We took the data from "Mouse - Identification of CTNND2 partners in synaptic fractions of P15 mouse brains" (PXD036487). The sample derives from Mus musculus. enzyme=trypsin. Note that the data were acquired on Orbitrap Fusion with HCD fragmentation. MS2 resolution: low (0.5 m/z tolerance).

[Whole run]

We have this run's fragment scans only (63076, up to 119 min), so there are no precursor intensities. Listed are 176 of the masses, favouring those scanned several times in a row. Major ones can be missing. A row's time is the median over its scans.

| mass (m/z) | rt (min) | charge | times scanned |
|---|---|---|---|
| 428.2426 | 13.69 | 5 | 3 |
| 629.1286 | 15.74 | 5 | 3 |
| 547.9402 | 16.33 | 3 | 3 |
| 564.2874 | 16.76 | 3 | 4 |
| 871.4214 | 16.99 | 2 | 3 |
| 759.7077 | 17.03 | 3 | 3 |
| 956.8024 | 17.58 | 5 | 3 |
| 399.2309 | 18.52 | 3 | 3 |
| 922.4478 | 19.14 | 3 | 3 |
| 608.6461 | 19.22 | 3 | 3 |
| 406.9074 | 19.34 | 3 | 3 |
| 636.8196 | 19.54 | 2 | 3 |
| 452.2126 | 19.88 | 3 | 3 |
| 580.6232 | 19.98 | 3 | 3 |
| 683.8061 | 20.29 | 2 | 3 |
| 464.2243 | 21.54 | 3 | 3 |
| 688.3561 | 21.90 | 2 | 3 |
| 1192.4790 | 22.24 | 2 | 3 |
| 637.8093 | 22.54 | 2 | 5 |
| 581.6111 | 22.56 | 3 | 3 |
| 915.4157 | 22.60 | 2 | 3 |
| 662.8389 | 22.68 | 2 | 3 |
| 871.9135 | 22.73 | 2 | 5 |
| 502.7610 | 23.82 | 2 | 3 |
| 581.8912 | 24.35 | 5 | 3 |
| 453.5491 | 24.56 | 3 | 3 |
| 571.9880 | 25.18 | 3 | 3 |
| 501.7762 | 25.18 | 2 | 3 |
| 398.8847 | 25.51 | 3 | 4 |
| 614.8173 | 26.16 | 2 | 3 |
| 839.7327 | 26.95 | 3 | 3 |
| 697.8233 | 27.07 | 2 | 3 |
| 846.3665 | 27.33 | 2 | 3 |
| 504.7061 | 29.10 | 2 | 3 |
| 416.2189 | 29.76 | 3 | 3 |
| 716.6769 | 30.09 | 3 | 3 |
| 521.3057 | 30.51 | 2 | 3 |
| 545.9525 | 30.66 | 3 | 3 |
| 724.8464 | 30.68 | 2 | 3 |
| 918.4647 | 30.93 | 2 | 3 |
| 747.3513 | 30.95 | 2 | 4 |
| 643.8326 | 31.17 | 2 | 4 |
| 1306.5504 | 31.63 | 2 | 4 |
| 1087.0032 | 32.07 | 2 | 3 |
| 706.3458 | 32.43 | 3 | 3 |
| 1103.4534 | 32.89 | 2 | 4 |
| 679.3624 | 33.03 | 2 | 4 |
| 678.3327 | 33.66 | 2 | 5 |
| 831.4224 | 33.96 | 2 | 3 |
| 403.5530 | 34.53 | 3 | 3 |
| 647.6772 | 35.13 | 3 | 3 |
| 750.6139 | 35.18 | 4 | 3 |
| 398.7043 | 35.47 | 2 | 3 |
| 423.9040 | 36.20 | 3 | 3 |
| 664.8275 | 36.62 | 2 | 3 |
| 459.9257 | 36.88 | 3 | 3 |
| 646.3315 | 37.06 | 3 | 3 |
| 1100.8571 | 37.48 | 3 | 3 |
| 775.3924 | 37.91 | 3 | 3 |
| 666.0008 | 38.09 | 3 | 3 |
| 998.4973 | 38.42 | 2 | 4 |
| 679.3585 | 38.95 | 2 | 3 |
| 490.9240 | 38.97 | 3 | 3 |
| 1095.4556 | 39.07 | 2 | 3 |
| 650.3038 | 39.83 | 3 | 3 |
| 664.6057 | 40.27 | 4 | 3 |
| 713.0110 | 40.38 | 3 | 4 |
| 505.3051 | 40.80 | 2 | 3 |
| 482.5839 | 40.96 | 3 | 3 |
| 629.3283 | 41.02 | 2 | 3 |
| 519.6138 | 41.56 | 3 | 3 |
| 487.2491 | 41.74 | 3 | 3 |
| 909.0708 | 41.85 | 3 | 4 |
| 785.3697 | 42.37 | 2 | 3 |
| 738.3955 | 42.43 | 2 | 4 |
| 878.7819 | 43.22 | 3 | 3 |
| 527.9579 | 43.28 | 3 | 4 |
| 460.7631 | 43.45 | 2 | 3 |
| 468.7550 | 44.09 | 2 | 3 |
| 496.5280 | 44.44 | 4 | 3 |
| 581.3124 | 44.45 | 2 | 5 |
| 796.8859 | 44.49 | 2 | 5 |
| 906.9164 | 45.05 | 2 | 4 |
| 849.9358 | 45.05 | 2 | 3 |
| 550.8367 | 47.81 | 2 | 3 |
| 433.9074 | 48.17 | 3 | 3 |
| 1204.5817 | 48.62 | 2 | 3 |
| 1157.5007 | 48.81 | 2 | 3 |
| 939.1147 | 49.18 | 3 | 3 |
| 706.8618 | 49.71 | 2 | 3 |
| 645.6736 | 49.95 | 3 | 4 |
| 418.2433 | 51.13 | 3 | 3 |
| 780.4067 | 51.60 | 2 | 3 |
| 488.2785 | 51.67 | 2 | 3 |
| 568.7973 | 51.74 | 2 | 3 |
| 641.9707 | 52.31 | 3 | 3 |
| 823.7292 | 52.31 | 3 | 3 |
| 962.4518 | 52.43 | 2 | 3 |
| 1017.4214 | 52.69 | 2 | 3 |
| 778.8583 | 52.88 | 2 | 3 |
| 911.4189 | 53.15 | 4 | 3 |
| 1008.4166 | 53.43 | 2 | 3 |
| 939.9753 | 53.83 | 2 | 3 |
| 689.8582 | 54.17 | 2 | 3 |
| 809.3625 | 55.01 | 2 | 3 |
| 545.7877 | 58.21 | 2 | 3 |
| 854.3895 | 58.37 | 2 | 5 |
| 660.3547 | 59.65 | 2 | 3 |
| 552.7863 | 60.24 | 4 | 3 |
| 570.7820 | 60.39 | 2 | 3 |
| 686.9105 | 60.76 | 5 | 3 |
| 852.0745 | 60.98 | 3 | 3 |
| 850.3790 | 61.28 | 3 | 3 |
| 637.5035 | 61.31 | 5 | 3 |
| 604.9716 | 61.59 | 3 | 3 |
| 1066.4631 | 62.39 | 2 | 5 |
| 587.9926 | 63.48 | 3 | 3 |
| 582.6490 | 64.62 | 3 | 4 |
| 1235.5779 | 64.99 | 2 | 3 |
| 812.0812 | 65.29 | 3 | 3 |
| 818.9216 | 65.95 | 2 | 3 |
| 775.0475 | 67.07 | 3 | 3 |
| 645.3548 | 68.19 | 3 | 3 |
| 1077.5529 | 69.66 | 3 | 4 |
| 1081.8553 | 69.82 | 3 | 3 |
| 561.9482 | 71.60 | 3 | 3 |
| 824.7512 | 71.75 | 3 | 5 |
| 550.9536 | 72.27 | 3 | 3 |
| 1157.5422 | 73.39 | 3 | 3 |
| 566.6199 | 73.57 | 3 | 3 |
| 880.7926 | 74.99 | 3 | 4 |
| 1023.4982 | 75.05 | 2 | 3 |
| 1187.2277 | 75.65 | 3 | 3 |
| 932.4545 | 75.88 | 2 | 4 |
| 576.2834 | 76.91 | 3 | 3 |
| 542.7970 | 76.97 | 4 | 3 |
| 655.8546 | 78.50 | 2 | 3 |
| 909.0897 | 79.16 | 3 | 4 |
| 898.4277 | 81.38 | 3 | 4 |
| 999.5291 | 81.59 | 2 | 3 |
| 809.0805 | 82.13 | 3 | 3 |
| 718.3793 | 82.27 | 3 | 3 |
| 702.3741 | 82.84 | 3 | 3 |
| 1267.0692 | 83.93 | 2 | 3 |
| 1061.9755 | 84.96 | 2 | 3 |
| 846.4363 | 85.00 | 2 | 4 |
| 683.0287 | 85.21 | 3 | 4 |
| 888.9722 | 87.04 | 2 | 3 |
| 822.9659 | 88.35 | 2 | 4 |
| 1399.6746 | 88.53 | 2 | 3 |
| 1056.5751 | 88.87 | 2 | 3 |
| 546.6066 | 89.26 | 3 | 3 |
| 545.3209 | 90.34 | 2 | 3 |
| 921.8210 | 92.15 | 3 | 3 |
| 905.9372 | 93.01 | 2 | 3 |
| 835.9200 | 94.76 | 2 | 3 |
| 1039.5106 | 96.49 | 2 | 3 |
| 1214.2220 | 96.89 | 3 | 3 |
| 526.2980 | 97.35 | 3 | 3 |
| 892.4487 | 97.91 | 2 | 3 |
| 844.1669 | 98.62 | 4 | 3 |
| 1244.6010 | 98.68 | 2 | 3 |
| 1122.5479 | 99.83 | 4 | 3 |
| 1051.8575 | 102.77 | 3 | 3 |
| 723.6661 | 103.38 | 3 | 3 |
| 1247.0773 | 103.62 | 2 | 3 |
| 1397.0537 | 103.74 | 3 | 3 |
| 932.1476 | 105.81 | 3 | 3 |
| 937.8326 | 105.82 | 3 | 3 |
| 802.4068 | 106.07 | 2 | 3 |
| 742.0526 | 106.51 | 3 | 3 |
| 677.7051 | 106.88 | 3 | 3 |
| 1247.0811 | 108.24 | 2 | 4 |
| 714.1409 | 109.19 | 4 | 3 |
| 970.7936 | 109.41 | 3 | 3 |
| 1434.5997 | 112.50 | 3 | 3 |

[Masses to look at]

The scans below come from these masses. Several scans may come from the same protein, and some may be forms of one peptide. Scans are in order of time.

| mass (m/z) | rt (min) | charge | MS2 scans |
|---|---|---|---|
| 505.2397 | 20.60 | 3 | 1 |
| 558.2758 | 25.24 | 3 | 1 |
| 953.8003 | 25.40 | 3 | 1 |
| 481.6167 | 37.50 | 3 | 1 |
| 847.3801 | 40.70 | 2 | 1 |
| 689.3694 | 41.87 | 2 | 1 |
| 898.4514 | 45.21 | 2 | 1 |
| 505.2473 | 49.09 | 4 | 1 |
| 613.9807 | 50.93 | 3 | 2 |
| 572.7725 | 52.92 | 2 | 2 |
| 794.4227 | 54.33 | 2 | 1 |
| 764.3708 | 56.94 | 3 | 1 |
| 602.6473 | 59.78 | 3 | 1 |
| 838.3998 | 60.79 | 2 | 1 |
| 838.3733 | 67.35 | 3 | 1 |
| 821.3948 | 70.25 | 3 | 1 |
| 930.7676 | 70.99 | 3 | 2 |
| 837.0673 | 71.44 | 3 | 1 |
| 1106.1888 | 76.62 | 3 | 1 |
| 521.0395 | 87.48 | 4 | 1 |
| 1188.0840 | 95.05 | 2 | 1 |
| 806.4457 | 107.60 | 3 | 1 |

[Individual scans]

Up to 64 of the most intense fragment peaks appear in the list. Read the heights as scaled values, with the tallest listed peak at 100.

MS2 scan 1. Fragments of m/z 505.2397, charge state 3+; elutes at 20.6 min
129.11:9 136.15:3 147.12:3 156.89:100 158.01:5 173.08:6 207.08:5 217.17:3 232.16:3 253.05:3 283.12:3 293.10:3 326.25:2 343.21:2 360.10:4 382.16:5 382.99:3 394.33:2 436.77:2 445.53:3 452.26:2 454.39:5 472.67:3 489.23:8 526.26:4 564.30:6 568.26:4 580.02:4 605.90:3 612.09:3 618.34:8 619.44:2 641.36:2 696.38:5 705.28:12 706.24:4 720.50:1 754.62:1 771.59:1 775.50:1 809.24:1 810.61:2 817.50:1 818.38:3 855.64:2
Explained peaks: y2 +GR = 232.16; y3 +Q = 360.10; y4 +E = 489.23; y5 +E = 618.34; y6 +S = 705.28; y7 +L = 818.38; b3 +MLH = 382.16; b5 +DA = 568.26; b6 +Q = 696.38; a2 = 217.17; y5 M+1 = 619.44; y6 M+1 = 706.24
Ranked matches:
1. MLHDAQLSEEQGR | near certain
From: A-kinase anchor protein 9 (Akap9, Q70FJ1)

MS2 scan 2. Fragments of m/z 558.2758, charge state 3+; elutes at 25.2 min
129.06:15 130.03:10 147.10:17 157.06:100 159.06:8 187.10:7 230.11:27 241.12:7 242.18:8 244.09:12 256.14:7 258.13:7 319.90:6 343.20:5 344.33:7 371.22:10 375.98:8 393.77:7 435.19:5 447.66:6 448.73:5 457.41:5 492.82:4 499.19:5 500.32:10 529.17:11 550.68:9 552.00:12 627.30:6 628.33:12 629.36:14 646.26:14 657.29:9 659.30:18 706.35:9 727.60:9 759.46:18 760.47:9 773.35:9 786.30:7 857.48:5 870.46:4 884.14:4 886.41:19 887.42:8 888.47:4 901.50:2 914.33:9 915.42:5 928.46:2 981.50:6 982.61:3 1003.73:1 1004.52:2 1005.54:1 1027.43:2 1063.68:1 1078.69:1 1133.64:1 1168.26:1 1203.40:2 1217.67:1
Explained peaks: y1 +K = 147.10; y5 = 646.26; y6 +L = 759.46; y12^2+ = 773.35; b4 = 529.17; b5 +Q = 657.29; b6 +E = 786.30; b6^2+ = 393.77; b7 +Q = 914.33; b8 +L = 1027.43; y1-18 = 129.06; y2-18 = 242.18; y5-18 = 628.33; y7-17 = 870.46; y7-18^2+ = 435.19; a7 = 886.41; y3-18 or y6-18^2+ = 371.22; y6 M+1 = 760.47; b7 M+1 = 915.42
Ranked matches:
1. QREDQEQLQEEIK | near certain
From: A-kinase anchor protein 9 (Akap9, Q70FJ1)

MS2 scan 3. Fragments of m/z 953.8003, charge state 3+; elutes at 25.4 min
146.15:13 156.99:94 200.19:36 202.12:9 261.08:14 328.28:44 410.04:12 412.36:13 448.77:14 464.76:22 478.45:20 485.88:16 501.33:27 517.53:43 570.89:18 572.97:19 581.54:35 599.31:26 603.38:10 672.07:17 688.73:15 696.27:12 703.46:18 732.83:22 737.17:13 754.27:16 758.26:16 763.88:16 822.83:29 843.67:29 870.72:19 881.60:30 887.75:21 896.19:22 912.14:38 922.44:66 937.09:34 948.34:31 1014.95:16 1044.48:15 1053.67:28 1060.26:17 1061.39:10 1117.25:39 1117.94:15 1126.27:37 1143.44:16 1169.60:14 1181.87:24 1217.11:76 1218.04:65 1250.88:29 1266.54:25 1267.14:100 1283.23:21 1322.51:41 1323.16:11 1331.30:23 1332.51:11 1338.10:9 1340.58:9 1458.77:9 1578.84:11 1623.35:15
Explained peaks: y3 +FRR = 478.45; y7^2+ = 448.77; y10^2+ +PPA = 581.54; y13^2+ +GGT = 688.73; y16^2+ +QEQ = 881.60; y20^2+ = 1117.25; y21^2+ +E = 1181.87; y22^2+ +A = 1217.11; y23^2+ +V = 1266.54; y24^3+ +Q = 887.75; b2 +AQ = 200.19; b3 +Q = 328.28; b9^2+ = 485.88; y1-18 = 156.99; a6 = 599.31; b22^2+ or y10-18 = 1143.44
Ranked matches:
1. AQQVAEQQSQQEQGGTPPAPHSPFRR | very likely
From: Rho GTPase-activating protein 33 (Arhgap33, Q80YF9)

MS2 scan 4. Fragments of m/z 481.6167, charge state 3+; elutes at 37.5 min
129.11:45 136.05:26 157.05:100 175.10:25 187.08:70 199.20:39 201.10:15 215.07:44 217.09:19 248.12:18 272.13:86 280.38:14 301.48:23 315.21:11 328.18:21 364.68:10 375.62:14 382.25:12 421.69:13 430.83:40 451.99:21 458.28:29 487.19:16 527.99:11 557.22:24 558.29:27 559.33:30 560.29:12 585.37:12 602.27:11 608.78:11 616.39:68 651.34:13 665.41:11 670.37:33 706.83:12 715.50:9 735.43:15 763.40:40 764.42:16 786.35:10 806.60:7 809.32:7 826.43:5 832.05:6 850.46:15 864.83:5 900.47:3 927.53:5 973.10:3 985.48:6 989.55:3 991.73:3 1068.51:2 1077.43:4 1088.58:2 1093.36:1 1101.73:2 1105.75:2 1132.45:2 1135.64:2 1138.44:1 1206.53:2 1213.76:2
Explained peaks: y2 +TK = 248.12; y5 +QLL = 602.27; y6 +I = 715.50; y7 +A = 786.35; b4 = 558.29; b6^2+ +VA = 364.68; b7^2+ +I = 421.69; y1-18 = 129.11; y5-17 = 585.37; immonium Y = 136.05
Ranked matches:
1. KEHYVAIQLLTK | long shot
From: A-kinase anchor protein 9 (Akap9, Q70FJ1), if the peptide is right

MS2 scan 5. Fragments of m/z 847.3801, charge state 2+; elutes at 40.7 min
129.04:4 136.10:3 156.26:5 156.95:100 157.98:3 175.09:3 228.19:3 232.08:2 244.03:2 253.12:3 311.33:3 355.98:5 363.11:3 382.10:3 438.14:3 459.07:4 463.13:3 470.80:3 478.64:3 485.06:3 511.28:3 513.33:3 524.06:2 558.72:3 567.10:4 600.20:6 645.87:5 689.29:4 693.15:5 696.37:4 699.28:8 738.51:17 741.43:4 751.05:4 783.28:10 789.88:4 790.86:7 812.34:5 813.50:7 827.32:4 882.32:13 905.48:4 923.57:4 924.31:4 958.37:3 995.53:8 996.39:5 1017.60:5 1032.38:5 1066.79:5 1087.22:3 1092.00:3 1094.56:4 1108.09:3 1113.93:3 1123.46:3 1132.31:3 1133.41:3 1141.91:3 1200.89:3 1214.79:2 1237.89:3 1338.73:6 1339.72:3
Explained peaks: y1 +R = 175.09; y3 +TS = 363.11; y6 +SMD = 696.37; y7 +S = 783.28; y8 +V = 882.32; y9 +L = 995.53; y10 +V = 1094.56; y12 +DE = 1338.73; y13^2+ +H = 738.51; b5 = 600.20; b6 +V = 699.28; b7 +L = 812.34; y1-18 = 156.95; y2-18 = 244.03; y9 M+1 = 996.39; y12 M+1 = 1339.72
Ranked matches:
1. SMHDEVLVSSMDTSR | near certain
From: A-kinase anchor protein 9 (Akap9, Q70FJ1)

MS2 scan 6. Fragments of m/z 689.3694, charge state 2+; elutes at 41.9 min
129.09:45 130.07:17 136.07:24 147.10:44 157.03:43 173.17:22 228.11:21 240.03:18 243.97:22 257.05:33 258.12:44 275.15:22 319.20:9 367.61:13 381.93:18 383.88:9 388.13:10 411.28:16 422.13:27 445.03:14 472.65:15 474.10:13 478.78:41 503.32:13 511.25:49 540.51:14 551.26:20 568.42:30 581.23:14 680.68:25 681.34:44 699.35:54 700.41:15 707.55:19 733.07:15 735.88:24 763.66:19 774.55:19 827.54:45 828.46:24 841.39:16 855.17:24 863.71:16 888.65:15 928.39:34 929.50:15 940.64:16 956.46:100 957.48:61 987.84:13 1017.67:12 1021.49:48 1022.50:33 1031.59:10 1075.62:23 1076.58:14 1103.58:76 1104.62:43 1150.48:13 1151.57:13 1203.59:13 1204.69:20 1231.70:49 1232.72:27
Explained peaks: y1 +K = 147.10; y2 +Q = 275.15; y3 +F = 422.13; y4 +E = 551.26; b5 = 568.42; b6 +M = 699.35; b7 +Q = 827.54; b8 +E = 956.46; b8^2+ = 478.78; b9 +F = 1103.58; b10 +Q = 1231.70; y2-18 = 257.05; y10-17 = 1204.69; a1 = 129.09; y10-18 or a10 = 1203.59; parent-18^2+ = 680.68; b6 M+1 = 700.41; b7 M+1 = 828.46; b8 M+1 = 957.48; b9 M+1 = 1104.62; b10 M+1 = 1232.72
Ranked matches:
1. RLQGLMQEFQK | near certain
From: A-kinase anchor protein 9 (Akap9, Q70FJ1)

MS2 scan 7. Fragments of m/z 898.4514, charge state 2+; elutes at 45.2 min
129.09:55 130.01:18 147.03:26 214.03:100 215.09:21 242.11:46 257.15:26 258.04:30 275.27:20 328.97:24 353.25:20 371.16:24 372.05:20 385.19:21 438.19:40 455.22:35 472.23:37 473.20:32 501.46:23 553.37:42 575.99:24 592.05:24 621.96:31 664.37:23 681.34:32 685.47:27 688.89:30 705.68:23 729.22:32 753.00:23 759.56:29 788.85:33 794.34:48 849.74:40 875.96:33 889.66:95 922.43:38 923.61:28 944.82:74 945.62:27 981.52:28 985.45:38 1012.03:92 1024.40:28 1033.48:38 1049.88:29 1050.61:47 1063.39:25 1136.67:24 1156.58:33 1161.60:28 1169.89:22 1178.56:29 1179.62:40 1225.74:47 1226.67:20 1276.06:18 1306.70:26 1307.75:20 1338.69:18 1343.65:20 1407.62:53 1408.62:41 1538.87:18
Explained peaks: y1 +K = 147.03; y2 +Q = 275.27; y3 +Y = 438.19; y4 +D = 553.37; y5 +Q = 681.34; y6 +L = 794.34; y7 +Q = 922.43; y8 +Q = 1050.61; y9 +Q = 1178.56; y10 +Q = 1306.70; y11 +T = 1407.62; b2 +QI = 242.11; y1-18 = 129.09; y2-18 = 257.15; y2-17 = 258.04; y9-17 = 1161.60; b3-18 = 371.16; b4-18 = 472.23; b8-17 = 985.45; a2 = 214.03; parent-18^2+ = 889.66; y7 M+1 = 923.61; y10 M+1 = 1307.75; y11 M+1 = 1408.62
Ranked matches:
1. QIFTQQQQLQDYQK | near certain
From: A-kinase anchor protein 9 (Akap9, Q70FJ1)

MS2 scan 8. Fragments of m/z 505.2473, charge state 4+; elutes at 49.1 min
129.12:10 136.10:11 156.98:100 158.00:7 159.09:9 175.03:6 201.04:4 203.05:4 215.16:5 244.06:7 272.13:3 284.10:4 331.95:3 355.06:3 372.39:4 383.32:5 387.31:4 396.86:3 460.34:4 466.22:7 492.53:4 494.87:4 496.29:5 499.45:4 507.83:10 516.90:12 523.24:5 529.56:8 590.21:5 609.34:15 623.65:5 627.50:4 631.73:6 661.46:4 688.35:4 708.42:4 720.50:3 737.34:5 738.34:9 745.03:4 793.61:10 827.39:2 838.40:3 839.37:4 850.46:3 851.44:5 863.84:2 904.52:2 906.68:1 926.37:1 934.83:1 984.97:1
Explained peaks: y1 +R = 175.03; y4 +WTF = 609.34; y5 +E = 738.34; y6 +T = 839.37; b8^2+ = 466.22; b9^2+ +T = 516.90; b10^2+ +F = 590.21; b9-18^2+ = 507.83; a1 = 129.12; b2^2+ or y1-18 = 156.98; immonium W = 159.09
Ranked matches:
1. RRSETTAETFTEWTFR | near certain
From: Sodium channel regulatory subunit beta-1 (Scn1b, P97952)

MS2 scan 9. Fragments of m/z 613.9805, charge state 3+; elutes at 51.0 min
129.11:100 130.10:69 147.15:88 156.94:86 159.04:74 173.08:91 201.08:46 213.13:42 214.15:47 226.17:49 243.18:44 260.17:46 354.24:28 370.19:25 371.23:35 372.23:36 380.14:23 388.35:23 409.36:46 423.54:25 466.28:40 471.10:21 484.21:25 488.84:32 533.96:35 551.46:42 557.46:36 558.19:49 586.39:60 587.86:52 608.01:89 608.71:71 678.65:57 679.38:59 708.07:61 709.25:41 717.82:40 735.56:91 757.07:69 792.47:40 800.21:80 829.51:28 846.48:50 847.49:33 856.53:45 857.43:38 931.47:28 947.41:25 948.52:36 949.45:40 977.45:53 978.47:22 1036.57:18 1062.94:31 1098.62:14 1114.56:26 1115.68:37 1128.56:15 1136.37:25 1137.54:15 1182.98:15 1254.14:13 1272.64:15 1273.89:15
Explained peaks: y1 +K = 147.15; y2 +L = 260.17; y6^2+ = 380.14; y7 +S = 846.48; y8 +M = 977.45; y9 +H = 1114.56; y9^2+ = 558.19; y11^2+ +NQ = 678.65; y12^2+ +I = 735.56; y14^2+ +EL = 856.53; b3 +QEL = 371.23; b4 +I = 484.21; y1-18 = 129.11; y7-17 = 829.51; b3-17 = 354.24; y7^2+ or b7-18^2+ = 423.54; parent-18^3+ = 608.01; y8 M+1 = 978.47
Ranked matches:
1. QELINQHMSQIEELK | near certain
From: A-kinase anchor protein 9 (Akap9, Q70FJ1)

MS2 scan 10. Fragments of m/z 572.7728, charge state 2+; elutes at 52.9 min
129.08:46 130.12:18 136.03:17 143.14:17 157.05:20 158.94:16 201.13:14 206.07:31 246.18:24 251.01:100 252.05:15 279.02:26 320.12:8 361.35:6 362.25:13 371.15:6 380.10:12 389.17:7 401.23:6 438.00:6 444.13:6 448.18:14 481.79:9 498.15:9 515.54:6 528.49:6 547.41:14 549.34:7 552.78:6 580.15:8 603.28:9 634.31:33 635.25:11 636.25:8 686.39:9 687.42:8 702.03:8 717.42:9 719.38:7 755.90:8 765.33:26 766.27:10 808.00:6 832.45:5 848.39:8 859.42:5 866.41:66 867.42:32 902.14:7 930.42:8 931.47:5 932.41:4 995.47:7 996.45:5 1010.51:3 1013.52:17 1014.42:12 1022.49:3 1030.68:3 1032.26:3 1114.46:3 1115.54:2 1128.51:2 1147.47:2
Explained peaks: y2 +VK = 246.18; y3 +D = 361.35; y4 +S = 448.18; y5 +V = 547.41; y6 +S = 634.31; y7 +M = 765.33; y8 +T = 866.41; y9 +F = 1013.52; b2 +MF = 279.02; b3 +T = 380.10; y1-18 = 129.08; y8-18 = 848.39; y9-18 = 995.47; b3-18 = 362.25; b5-18 = 580.15; a2 = 251.01; y6 M+1 = 635.25; y8 M+1 = 867.42; y9 M+1 = 1014.42
Ranked matches:
1. MFTMSVSDVK | near certain
From: Rho GTPase-activating protein 42 (Arhgap42, B2RQE8)

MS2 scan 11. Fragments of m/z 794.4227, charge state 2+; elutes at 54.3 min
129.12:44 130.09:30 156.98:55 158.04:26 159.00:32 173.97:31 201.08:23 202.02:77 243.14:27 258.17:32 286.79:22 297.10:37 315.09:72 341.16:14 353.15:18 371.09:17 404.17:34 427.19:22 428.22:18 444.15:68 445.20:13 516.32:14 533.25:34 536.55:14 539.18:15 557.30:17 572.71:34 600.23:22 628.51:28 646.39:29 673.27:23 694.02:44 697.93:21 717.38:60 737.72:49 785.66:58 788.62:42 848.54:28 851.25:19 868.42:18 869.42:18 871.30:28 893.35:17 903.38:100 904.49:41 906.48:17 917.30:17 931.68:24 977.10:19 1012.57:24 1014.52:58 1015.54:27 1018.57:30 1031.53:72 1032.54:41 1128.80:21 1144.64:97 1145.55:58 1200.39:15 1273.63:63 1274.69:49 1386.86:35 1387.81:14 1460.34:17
Explained peaks: y3 +KEK = 404.17; y4 +E = 533.25; y5 +L = 646.39; y6 +A = 717.38; y7 +W = 903.38; y8 +Q = 1031.53; y9 +L = 1144.64; y9^2+ = 572.71; y10 +E = 1273.63; y11 +L = 1386.86; y11^2+ = 694.02; b2 +NS = 202.02; b3 +L = 315.09; b4 +E = 444.15; b5 +L = 557.30; b7 +QW = 871.30; y1-18 = 129.12; b3-18 = 297.10; b4-17 = 427.19; b5-18 = 539.18; a2 = 173.97; y8^2+ or y4-17 = 516.32; parent-18^2+ = 785.66; immonium W = 159.00; b4 M+1 = 445.20; y7 M+1 = 904.49; y8 M+1 = 1032.54; y9 M+1 = 1145.55; y10 M+1 = 1274.69; y11 M+1 = 1387.81
Ranked matches:
1. NSLELQWALEKEK | near certain
From: A-kinase anchor protein 9 (Akap9, Q70FJ1)

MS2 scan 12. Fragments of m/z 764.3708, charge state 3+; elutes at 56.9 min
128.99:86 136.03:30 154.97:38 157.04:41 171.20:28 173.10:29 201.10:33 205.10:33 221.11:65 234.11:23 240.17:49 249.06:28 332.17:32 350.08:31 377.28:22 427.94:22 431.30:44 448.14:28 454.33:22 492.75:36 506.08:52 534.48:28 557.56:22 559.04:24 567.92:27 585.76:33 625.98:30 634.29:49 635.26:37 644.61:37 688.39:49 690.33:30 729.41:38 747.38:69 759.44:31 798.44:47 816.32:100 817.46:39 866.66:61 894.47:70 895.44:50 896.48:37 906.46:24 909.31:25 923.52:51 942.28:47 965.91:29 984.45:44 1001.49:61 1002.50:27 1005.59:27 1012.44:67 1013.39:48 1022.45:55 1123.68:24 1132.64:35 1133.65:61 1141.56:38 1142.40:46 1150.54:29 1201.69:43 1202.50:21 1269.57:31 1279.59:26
Explained peaks: y3 +TEK = 377.28; y4 +E = 506.08; y5 +Q = 634.29; y6 +L = 747.38; y7 +F = 894.47; y8 +Q = 1022.45; y9 +Q = 1150.54; y10 +E = 1279.59; b2 +EA = 201.10; b3 +M = 332.17; b6 +RAE = 688.39; b7 +A = 759.44; b8 +G = 816.32; b10 +PV = 1012.44; b11 +E = 1141.56; b12 +Q = 1269.57; a2 = 173.10; b9-18^2+ or y7^2+ = 448.14; y11^2+ or b13-18^2+ = 690.33; b8 M+1 = 817.46; y7 M+1 = 895.44; b10 M+1 = 1013.39
Ranked matches:
1. EAMRAEAGPVEQQFLQETEK | near certain
From: A-kinase anchor protein 9 (Akap9, Q70FJ1)

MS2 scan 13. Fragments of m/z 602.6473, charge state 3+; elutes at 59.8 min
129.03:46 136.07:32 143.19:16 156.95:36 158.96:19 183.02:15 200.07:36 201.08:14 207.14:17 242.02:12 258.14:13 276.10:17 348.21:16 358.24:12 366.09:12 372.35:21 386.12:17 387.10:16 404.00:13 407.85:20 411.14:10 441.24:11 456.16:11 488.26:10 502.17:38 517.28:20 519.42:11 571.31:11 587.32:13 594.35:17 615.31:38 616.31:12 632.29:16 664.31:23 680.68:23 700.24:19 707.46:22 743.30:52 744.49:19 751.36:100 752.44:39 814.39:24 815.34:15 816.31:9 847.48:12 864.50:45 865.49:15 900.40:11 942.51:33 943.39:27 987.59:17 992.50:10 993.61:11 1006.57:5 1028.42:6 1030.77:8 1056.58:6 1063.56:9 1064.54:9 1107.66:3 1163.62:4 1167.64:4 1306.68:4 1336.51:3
Explained peaks: y2 +EK = 276.10; y4 +LQ = 517.28; y5 +F = 664.31; y6 +S = 751.36; y7 +I = 864.50; y8 +Q = 992.50; y9 +A = 1063.56; b2 +KE = 258.14; b4 +ED = 502.17; b5 +L = 615.31; b6 +Q = 743.30; b6^2+ = 372.35; b7 +A = 814.39; b7^2+ = 407.85; b8 +Q = 942.51; y1-18 = 129.03; y3-18 = 386.12; y7-17 = 847.48; b9-18^2+ = 519.42; a5 or y10-18^2+ = 587.32; b5 M+1 = 616.31; b6 M+1 = 744.49; y6 M+1 = 752.44; b7 M+1 = 815.34; y7 M+1 = 865.49
Ranked matches:
1. KEEDLQAQISFLQEK | near certain
From: A-kinase anchor protein 9 (Akap9, Q70FJ1)

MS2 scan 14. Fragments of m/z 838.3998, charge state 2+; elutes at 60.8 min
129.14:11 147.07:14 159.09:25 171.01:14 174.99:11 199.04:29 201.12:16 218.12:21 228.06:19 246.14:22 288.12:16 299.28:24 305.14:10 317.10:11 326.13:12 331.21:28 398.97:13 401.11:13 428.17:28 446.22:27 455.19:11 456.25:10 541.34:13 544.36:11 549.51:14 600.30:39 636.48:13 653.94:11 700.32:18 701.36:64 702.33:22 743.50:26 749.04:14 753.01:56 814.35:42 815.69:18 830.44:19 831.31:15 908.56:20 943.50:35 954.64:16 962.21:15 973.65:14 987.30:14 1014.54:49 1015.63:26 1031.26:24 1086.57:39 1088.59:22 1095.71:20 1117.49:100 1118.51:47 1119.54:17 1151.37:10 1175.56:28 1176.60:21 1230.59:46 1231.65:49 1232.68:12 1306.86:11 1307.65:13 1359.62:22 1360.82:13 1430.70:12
Explained peaks: y1 +R = 174.99; y3 +GV = 331.21; y6 +GPD = 600.30; y7 +T = 701.36; y8 +I = 814.35; y9 +E = 943.50; y10 +A = 1014.54; y11 +C = 1117.49; y12 +L = 1230.59; y13 +E = 1359.62; y14 +A = 1430.70; b2 +TG = 159.09; b3 +S = 246.14; b4 +A = 317.10; b3-18 = 228.06; b5-18 = 428.17; b6-18 = 541.34; a3 = 218.12; b5 or y4 = 446.22; y7 M+1 = 702.33; y10 M+1 = 1015.63; y11 M+1 = 1118.51
Ranked matches:
1. TGSAELCAEITGPDGVR | near certain
From: Tripartite motif-containing protein 3 (Trim3, Q9R1R2)

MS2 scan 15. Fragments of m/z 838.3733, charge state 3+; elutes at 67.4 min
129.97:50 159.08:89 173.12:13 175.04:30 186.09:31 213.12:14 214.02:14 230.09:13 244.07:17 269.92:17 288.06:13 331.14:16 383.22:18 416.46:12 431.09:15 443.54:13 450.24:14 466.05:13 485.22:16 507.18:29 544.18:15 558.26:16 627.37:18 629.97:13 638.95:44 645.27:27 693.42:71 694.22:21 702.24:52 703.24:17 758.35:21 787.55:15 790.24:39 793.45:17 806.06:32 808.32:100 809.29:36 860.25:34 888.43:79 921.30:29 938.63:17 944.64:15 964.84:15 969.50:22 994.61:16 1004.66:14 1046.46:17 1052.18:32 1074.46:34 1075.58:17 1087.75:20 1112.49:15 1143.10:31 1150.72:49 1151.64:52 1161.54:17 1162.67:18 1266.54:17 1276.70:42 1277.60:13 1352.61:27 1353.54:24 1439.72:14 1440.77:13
Explained peaks: y1 +R = 175.04; y4 +GAF = 450.24; y5 +G = 507.18; y7 +GE = 693.42; y8 +D = 808.32; y9 +L = 921.30; y13 = 1352.61; b2 +SR = 244.07; b3 +S = 331.14; b5 +NI = 558.26; b6 +S = 645.27; b7 +G = 702.24; b8 +W = 888.43; b9 +W = 1074.46; b10 +S = 1161.54; y18-18^2+ = 969.50; b6-18 = 627.37; a9 = 1046.46; immonium W = 159.08; y7 M+1 = 694.22; b7 M+1 = 703.24; y8 M+1 = 809.29; b9 M+1 = 1075.58; y13 M+1 = 1353.54
Ranked matches:
1. SRSNISGWWSSDDNLDGEGGAFR | near certain
From: Disks large-associated protein 4 (Dlgap4, B1AZP2)

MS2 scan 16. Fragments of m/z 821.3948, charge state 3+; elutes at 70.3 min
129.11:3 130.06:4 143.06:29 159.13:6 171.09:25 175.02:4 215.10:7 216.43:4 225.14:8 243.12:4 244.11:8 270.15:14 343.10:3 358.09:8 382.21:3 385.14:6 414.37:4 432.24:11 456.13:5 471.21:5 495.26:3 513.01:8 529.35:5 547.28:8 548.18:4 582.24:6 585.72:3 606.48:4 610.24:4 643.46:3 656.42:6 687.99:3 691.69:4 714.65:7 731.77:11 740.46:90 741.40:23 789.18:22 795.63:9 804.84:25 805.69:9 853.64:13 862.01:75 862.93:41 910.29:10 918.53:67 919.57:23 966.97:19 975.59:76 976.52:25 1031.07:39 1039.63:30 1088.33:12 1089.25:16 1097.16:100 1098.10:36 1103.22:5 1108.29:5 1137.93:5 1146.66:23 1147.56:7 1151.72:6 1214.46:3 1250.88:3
Explained peaks: y1 +R = 175.02; y3 +RT = 432.24; y4 +D = 547.28; y6^2+ +TD = 382.21; y7 +F = 910.29; y10^2+ +TWN = 656.42; y13^2+ +EPA = 804.84; y14^2+ +N = 862.01; y15^2+ +L = 918.53; y16^2+ +N = 975.59; y17^2+ +Q = 1039.63; y18^2+ +D = 1097.16; y19^2+ +V = 1146.66; b2 +GL = 171.09; b3 +V = 270.15; b4 +D = 385.14; y4-18 = 529.35; b5-18 = 495.26; b6-17 = 610.24; a2 = 143.06; y12^2+ or b7 = 740.46; immonium W = 159.13
Ranked matches:
1. GLVDQNLNEPATWNFTDDRTR | near certain
From: A-kinase anchor protein 9 (Akap9, Q70FJ1)

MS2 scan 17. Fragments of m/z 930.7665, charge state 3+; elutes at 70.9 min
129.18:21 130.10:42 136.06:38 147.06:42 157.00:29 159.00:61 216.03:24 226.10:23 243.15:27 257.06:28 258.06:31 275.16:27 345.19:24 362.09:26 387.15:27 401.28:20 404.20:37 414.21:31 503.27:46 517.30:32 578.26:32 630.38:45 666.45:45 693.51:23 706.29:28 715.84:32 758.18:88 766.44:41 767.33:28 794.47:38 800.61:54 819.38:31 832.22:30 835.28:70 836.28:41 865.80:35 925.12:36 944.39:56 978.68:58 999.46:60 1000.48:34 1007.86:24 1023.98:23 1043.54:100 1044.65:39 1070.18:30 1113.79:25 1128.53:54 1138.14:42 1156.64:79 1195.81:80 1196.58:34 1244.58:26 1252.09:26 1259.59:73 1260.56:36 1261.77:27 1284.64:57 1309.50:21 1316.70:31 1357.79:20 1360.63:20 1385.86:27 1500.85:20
Explained peaks: y1 +K = 147.06; y3 +QE = 404.20; y4 +V = 503.27; y5 +Y = 666.45; y8 +GYL = 999.46; y9 +E = 1128.53; y10 +M = 1259.59; y10^2+ = 630.38; y11 +T = 1360.63; y16^2+ = 978.68; y18^2+ +YR = 1138.14; y19^2+ +D = 1195.81; y21^2+ +NQ = 1316.70; b4 = 401.28; b7 +DYR = 835.28; b11 = 1244.58; b12^2+ +W = 715.84; b13^2+ +T = 766.44; b14^2+ +M = 832.22; y3-17 = 387.15; immonium Y = 136.06; b7 M+1 = 836.28; y8 M+1 = 1000.48; y10 M+1 = 1260.56
Ranked matches:
1. SANQDYRPPSQWTMEGYLYVQEK | near certain
From: Rho GTPase-activating protein 42 (Arhgap42, B2RQE8)

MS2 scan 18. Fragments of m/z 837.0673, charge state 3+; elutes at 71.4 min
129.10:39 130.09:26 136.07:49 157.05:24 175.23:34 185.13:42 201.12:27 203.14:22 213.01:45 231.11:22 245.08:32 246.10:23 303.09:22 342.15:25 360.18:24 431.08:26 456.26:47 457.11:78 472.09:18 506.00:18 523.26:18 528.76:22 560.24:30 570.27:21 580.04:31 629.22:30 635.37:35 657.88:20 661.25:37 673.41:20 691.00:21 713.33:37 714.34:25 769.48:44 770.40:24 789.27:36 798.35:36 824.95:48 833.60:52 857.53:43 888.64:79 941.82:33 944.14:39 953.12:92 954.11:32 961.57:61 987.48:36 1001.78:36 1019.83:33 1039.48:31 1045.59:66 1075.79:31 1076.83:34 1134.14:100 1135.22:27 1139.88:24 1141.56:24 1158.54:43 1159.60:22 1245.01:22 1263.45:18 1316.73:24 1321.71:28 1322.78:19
Explained peaks: y1 +R = 175.23; y2 +Q = 303.09; y3 +K = 431.08; y4 +E = 560.24; y5 +I = 673.41; y8 +NEE = 1045.59; y8^2+ = 523.26; y9 +L = 1158.54; y9^2+ = 580.04; y10 +Y = 1321.71; y10^2+ = 661.25; y12^2+ +CL = 769.48; y13^2+ +Q = 833.60; y15^2+ +QQ = 961.57; y17^2+ +DL = 1075.79; y18^2+ +E = 1139.88; b2 +ET = 231.11; b3 +E = 360.18; y1-18 = 157.05; y9-17 = 1141.56; b3-18 = 342.15; b5-18 = 570.27; a2 = 203.14; immonium Y = 136.07; y9 M+1 = 1159.60; y10 M+1 = 1322.78
Ranked matches:
1. ETEDLQQQCLYLNEEIEKQR | near certain
From: A-kinase anchor protein 9 (Akap9, Q70FJ1)

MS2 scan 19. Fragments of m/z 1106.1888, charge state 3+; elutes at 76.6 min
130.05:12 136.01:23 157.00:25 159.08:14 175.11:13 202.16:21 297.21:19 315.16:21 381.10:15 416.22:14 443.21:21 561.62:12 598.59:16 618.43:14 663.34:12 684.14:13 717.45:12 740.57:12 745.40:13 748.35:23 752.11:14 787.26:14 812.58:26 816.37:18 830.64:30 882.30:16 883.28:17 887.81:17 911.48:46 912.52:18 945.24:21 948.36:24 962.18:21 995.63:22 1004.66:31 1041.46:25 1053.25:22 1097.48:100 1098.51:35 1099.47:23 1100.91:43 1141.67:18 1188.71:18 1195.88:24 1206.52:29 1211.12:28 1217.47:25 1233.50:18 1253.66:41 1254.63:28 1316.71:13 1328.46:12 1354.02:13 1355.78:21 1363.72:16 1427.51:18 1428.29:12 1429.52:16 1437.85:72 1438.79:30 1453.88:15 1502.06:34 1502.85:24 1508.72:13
Explained peaks: y1 +R = 175.11; y4 +GPS = 416.22; y11 = 1097.48; y13 +GV = 1253.66; y14^2+ +I = 684.14; y27^2+ = 1437.85; y29^2+ +GA = 1502.06; b2 +NS = 202.16; b3 +L = 315.16; b5 +GA = 443.21; b3-18 = 297.21; b15^2+ or y15^2+ = 748.35; y9 or y17^2+ = 911.48; immonium Y = 136.01; y11 M+1 = 1098.51; y13 M+1 = 1254.63
Ranked matches:
1. NSLGAPSALDRGENLYYEIGVGEGTSYSGPSR | very likely
From: Rho GTPase-activating protein 33 (Arhgap33, Q80YF9)

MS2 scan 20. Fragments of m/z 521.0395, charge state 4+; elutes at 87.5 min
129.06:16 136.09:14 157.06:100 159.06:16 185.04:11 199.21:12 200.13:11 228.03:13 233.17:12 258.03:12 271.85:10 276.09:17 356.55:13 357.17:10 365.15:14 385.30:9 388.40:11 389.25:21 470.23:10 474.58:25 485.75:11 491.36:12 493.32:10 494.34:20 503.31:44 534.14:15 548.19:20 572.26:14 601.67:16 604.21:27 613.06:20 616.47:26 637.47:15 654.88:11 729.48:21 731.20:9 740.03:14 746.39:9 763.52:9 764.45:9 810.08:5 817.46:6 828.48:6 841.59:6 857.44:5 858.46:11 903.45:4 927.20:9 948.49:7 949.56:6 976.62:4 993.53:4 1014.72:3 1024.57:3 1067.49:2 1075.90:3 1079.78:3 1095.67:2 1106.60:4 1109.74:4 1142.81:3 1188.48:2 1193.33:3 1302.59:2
Explained peaks: y2 +EK = 276.09; y3 +L = 389.25; y4 +N = 503.31; y5 +L = 616.47; y6 +L = 729.48; y7 +E = 858.46; b2 +LN = 228.03; b3 +H = 365.15; b8 = 948.49; b9 +F = 1095.67; b9^2+ = 548.19; b15^2+ = 903.45; y1-18 = 129.06; b7-18 = 817.46
Ranked matches:
1. LNHNVKELFQELLNLEK | near certain
From: GTP-binding protein Di-Ras2 (Diras2, Q5PR73)

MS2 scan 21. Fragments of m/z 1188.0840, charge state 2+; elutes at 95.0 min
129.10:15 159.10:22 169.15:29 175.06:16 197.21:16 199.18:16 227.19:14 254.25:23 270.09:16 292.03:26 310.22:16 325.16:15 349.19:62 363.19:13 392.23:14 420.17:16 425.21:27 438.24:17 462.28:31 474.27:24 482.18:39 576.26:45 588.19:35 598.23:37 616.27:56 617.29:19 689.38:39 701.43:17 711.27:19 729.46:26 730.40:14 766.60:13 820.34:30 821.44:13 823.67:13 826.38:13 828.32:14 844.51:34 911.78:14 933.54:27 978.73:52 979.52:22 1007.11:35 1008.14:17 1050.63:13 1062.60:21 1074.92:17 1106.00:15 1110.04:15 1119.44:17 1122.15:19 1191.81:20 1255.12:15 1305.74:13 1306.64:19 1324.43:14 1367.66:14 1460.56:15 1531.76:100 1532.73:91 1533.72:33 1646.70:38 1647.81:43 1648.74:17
Explained peaks: y1 +R = 175.06; y3 +SS = 349.19; y4 +I = 462.28; y5 +N = 576.26; y6 +L = 689.38; y7 +M = 820.34; y8 +L = 933.54; y9 +E = 1062.60; y11 +NE = 1305.74; y13 +PE = 1531.76; y13^2+ = 766.60; y14 +D = 1646.70; y17^2+ +PVI = 978.73; y18^2+ +G = 1007.11; b3 +SGF = 292.03; b4 +A = 363.19; b5 +G = 420.17; b7 +PV = 616.27; b8 +I = 729.46; b9 +D = 844.51; b7-18 = 598.23; b9-18 = 826.38; a5 = 392.23; a8 = 701.43; b7 M+1 = 617.29; b8 M+1 = 730.40; y7 M+1 = 821.44; y13 M+1 = 1532.73; y14 M+1 = 1647.81
Ranked matches:
1. SGFAGPVIDPENEELMLNISSR | near certain
From: A-kinase anchor protein 9 (Akap9, Q70FJ1)

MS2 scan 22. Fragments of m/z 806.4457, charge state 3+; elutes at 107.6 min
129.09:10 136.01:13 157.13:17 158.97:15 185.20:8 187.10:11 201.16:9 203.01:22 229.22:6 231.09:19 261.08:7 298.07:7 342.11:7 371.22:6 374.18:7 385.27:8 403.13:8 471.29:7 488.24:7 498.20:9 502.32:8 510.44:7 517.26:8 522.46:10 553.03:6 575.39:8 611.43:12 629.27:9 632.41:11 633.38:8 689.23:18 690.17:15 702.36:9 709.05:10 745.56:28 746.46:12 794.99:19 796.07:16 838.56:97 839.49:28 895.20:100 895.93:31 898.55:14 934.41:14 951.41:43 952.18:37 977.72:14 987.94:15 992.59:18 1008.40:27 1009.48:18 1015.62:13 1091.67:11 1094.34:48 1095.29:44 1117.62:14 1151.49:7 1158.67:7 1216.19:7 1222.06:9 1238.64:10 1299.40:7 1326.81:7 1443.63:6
Explained peaks: y9^2+ = 522.46; y11^2+ +YG = 632.41; y12^2+ +L = 689.23; y13^2+ +L = 745.56; y14^2+ +V = 794.99; y15^2+ +S = 838.56; y16^2+ +L = 895.20; y17^2+ +L = 951.41; y18^2+ +L = 1008.40; y20^2+ +GD = 1094.34; y21^2+ +E = 1158.67; b2 +TE = 231.09; b4 +GD = 403.13; b6 +LL = 629.27; y1-18 = 157.13; y6-17 = 702.36; y8-17 = 898.55; b4-18 = 385.27; b5-18 = 498.20; b6-18 = 611.43; a2 = 203.01; immonium Y = 136.01
Ranked matches:
1. TEGDLLLSVLLYGQPVRGSPFR | near certain
From: Tripartite motif-containing protein 3 (Trim3, Q9R1R2)

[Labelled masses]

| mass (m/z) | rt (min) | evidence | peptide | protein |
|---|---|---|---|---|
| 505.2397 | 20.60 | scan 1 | MLHDAQLSEEQGR | Akap9 |
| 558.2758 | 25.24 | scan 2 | QREDQEQLQEEIK | Akap9 |
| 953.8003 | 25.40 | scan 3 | AQQVAEQQSQQEQGGTPPAPHSPFRR | Arhgap33 |
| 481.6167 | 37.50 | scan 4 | KEHYVAIQLLTK (only a guess) | Akap9, if the peptide is right |
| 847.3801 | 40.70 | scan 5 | SMHDEVLVSSMDTSR | Akap9 |
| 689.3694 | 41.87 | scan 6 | RLQGLMQEFQK | Akap9 |
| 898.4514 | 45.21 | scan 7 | QIFTQQQQLQDYQK | Akap9 |
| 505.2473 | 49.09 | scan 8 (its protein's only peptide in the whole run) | RRSETTAETFTEWTFR | Scn1b (rests on one peptide) |
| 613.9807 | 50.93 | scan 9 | QELINQHMSQIEELK | Akap9 |
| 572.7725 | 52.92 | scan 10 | MFTMSVSDVK | Arhgap42 |
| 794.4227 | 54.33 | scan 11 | NSLELQWALEKEK | Akap9 |
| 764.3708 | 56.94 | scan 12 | EAMRAEAGPVEQQFLQETEK | Akap9 |
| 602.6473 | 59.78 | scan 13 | KEEDLQAQISFLQEK | Akap9 |
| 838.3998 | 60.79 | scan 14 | TGSAELCAEITGPDGVR | Trim3 |
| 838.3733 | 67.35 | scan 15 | SRSNISGWWSSDDNLDGEGGAFR | Dlgap4 |
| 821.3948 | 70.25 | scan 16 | GLVDQNLNEPATWNFTDDRTR | Akap9 |
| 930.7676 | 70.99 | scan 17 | SANQDYRPPSQWTMEGYLYVQEK | Arhgap42 |
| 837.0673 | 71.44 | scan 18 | ETEDLQQQCLYLNEEIEKQR | Akap9 |
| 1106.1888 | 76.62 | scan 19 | NSLGAPSALDRGENLYYEIGVGEGTSYSGPSR | Arhgap33 |
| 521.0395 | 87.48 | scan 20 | LNHNVKELFQELLNLEK | Diras2 |
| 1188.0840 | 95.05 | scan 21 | SGFAGPVIDPENEELMLNISSR | Akap9 |
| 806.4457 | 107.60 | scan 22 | TEGDLLLSVLLYGQPVRGSPFR | Trim3 |

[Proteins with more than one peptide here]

- Scans 1, 2, 5, 6, 7, 9, 11, 12, 13, 16, 18 and 21: 12 peptides of A-kinase anchor protein 9 (Akap9, Q70FJ1). These scans cover residues 255-283, 429-443, 807-826, 1526-1540, 1580-1592, 1788-1809, 1941-1960, 3107-3119, 3173-3185, 3326-3336 and 3349-3369 of its 3797 residues. Scan 4 may belong here too.
- Scans 3 and 19: 2 peptides of Rho GTPase-activating protein 33 (Arhgap33, Q80YF9). These scans cover residues 928-953 and 1090-1121 of its 1305 residues.
- Scans 10 and 17: 2 peptides of Rho GTPase-activating protein 42 (Arhgap42, B2RQE8). These scans cover residues 221-243 and 263-272 of its 841 residues.
- Scans 14 and 22: 2 peptides of Tripartite motif-containing protein 3 (Trim3, Q9R1R2). These scans cover residues 357-373 and 394-415 of its 744 residues.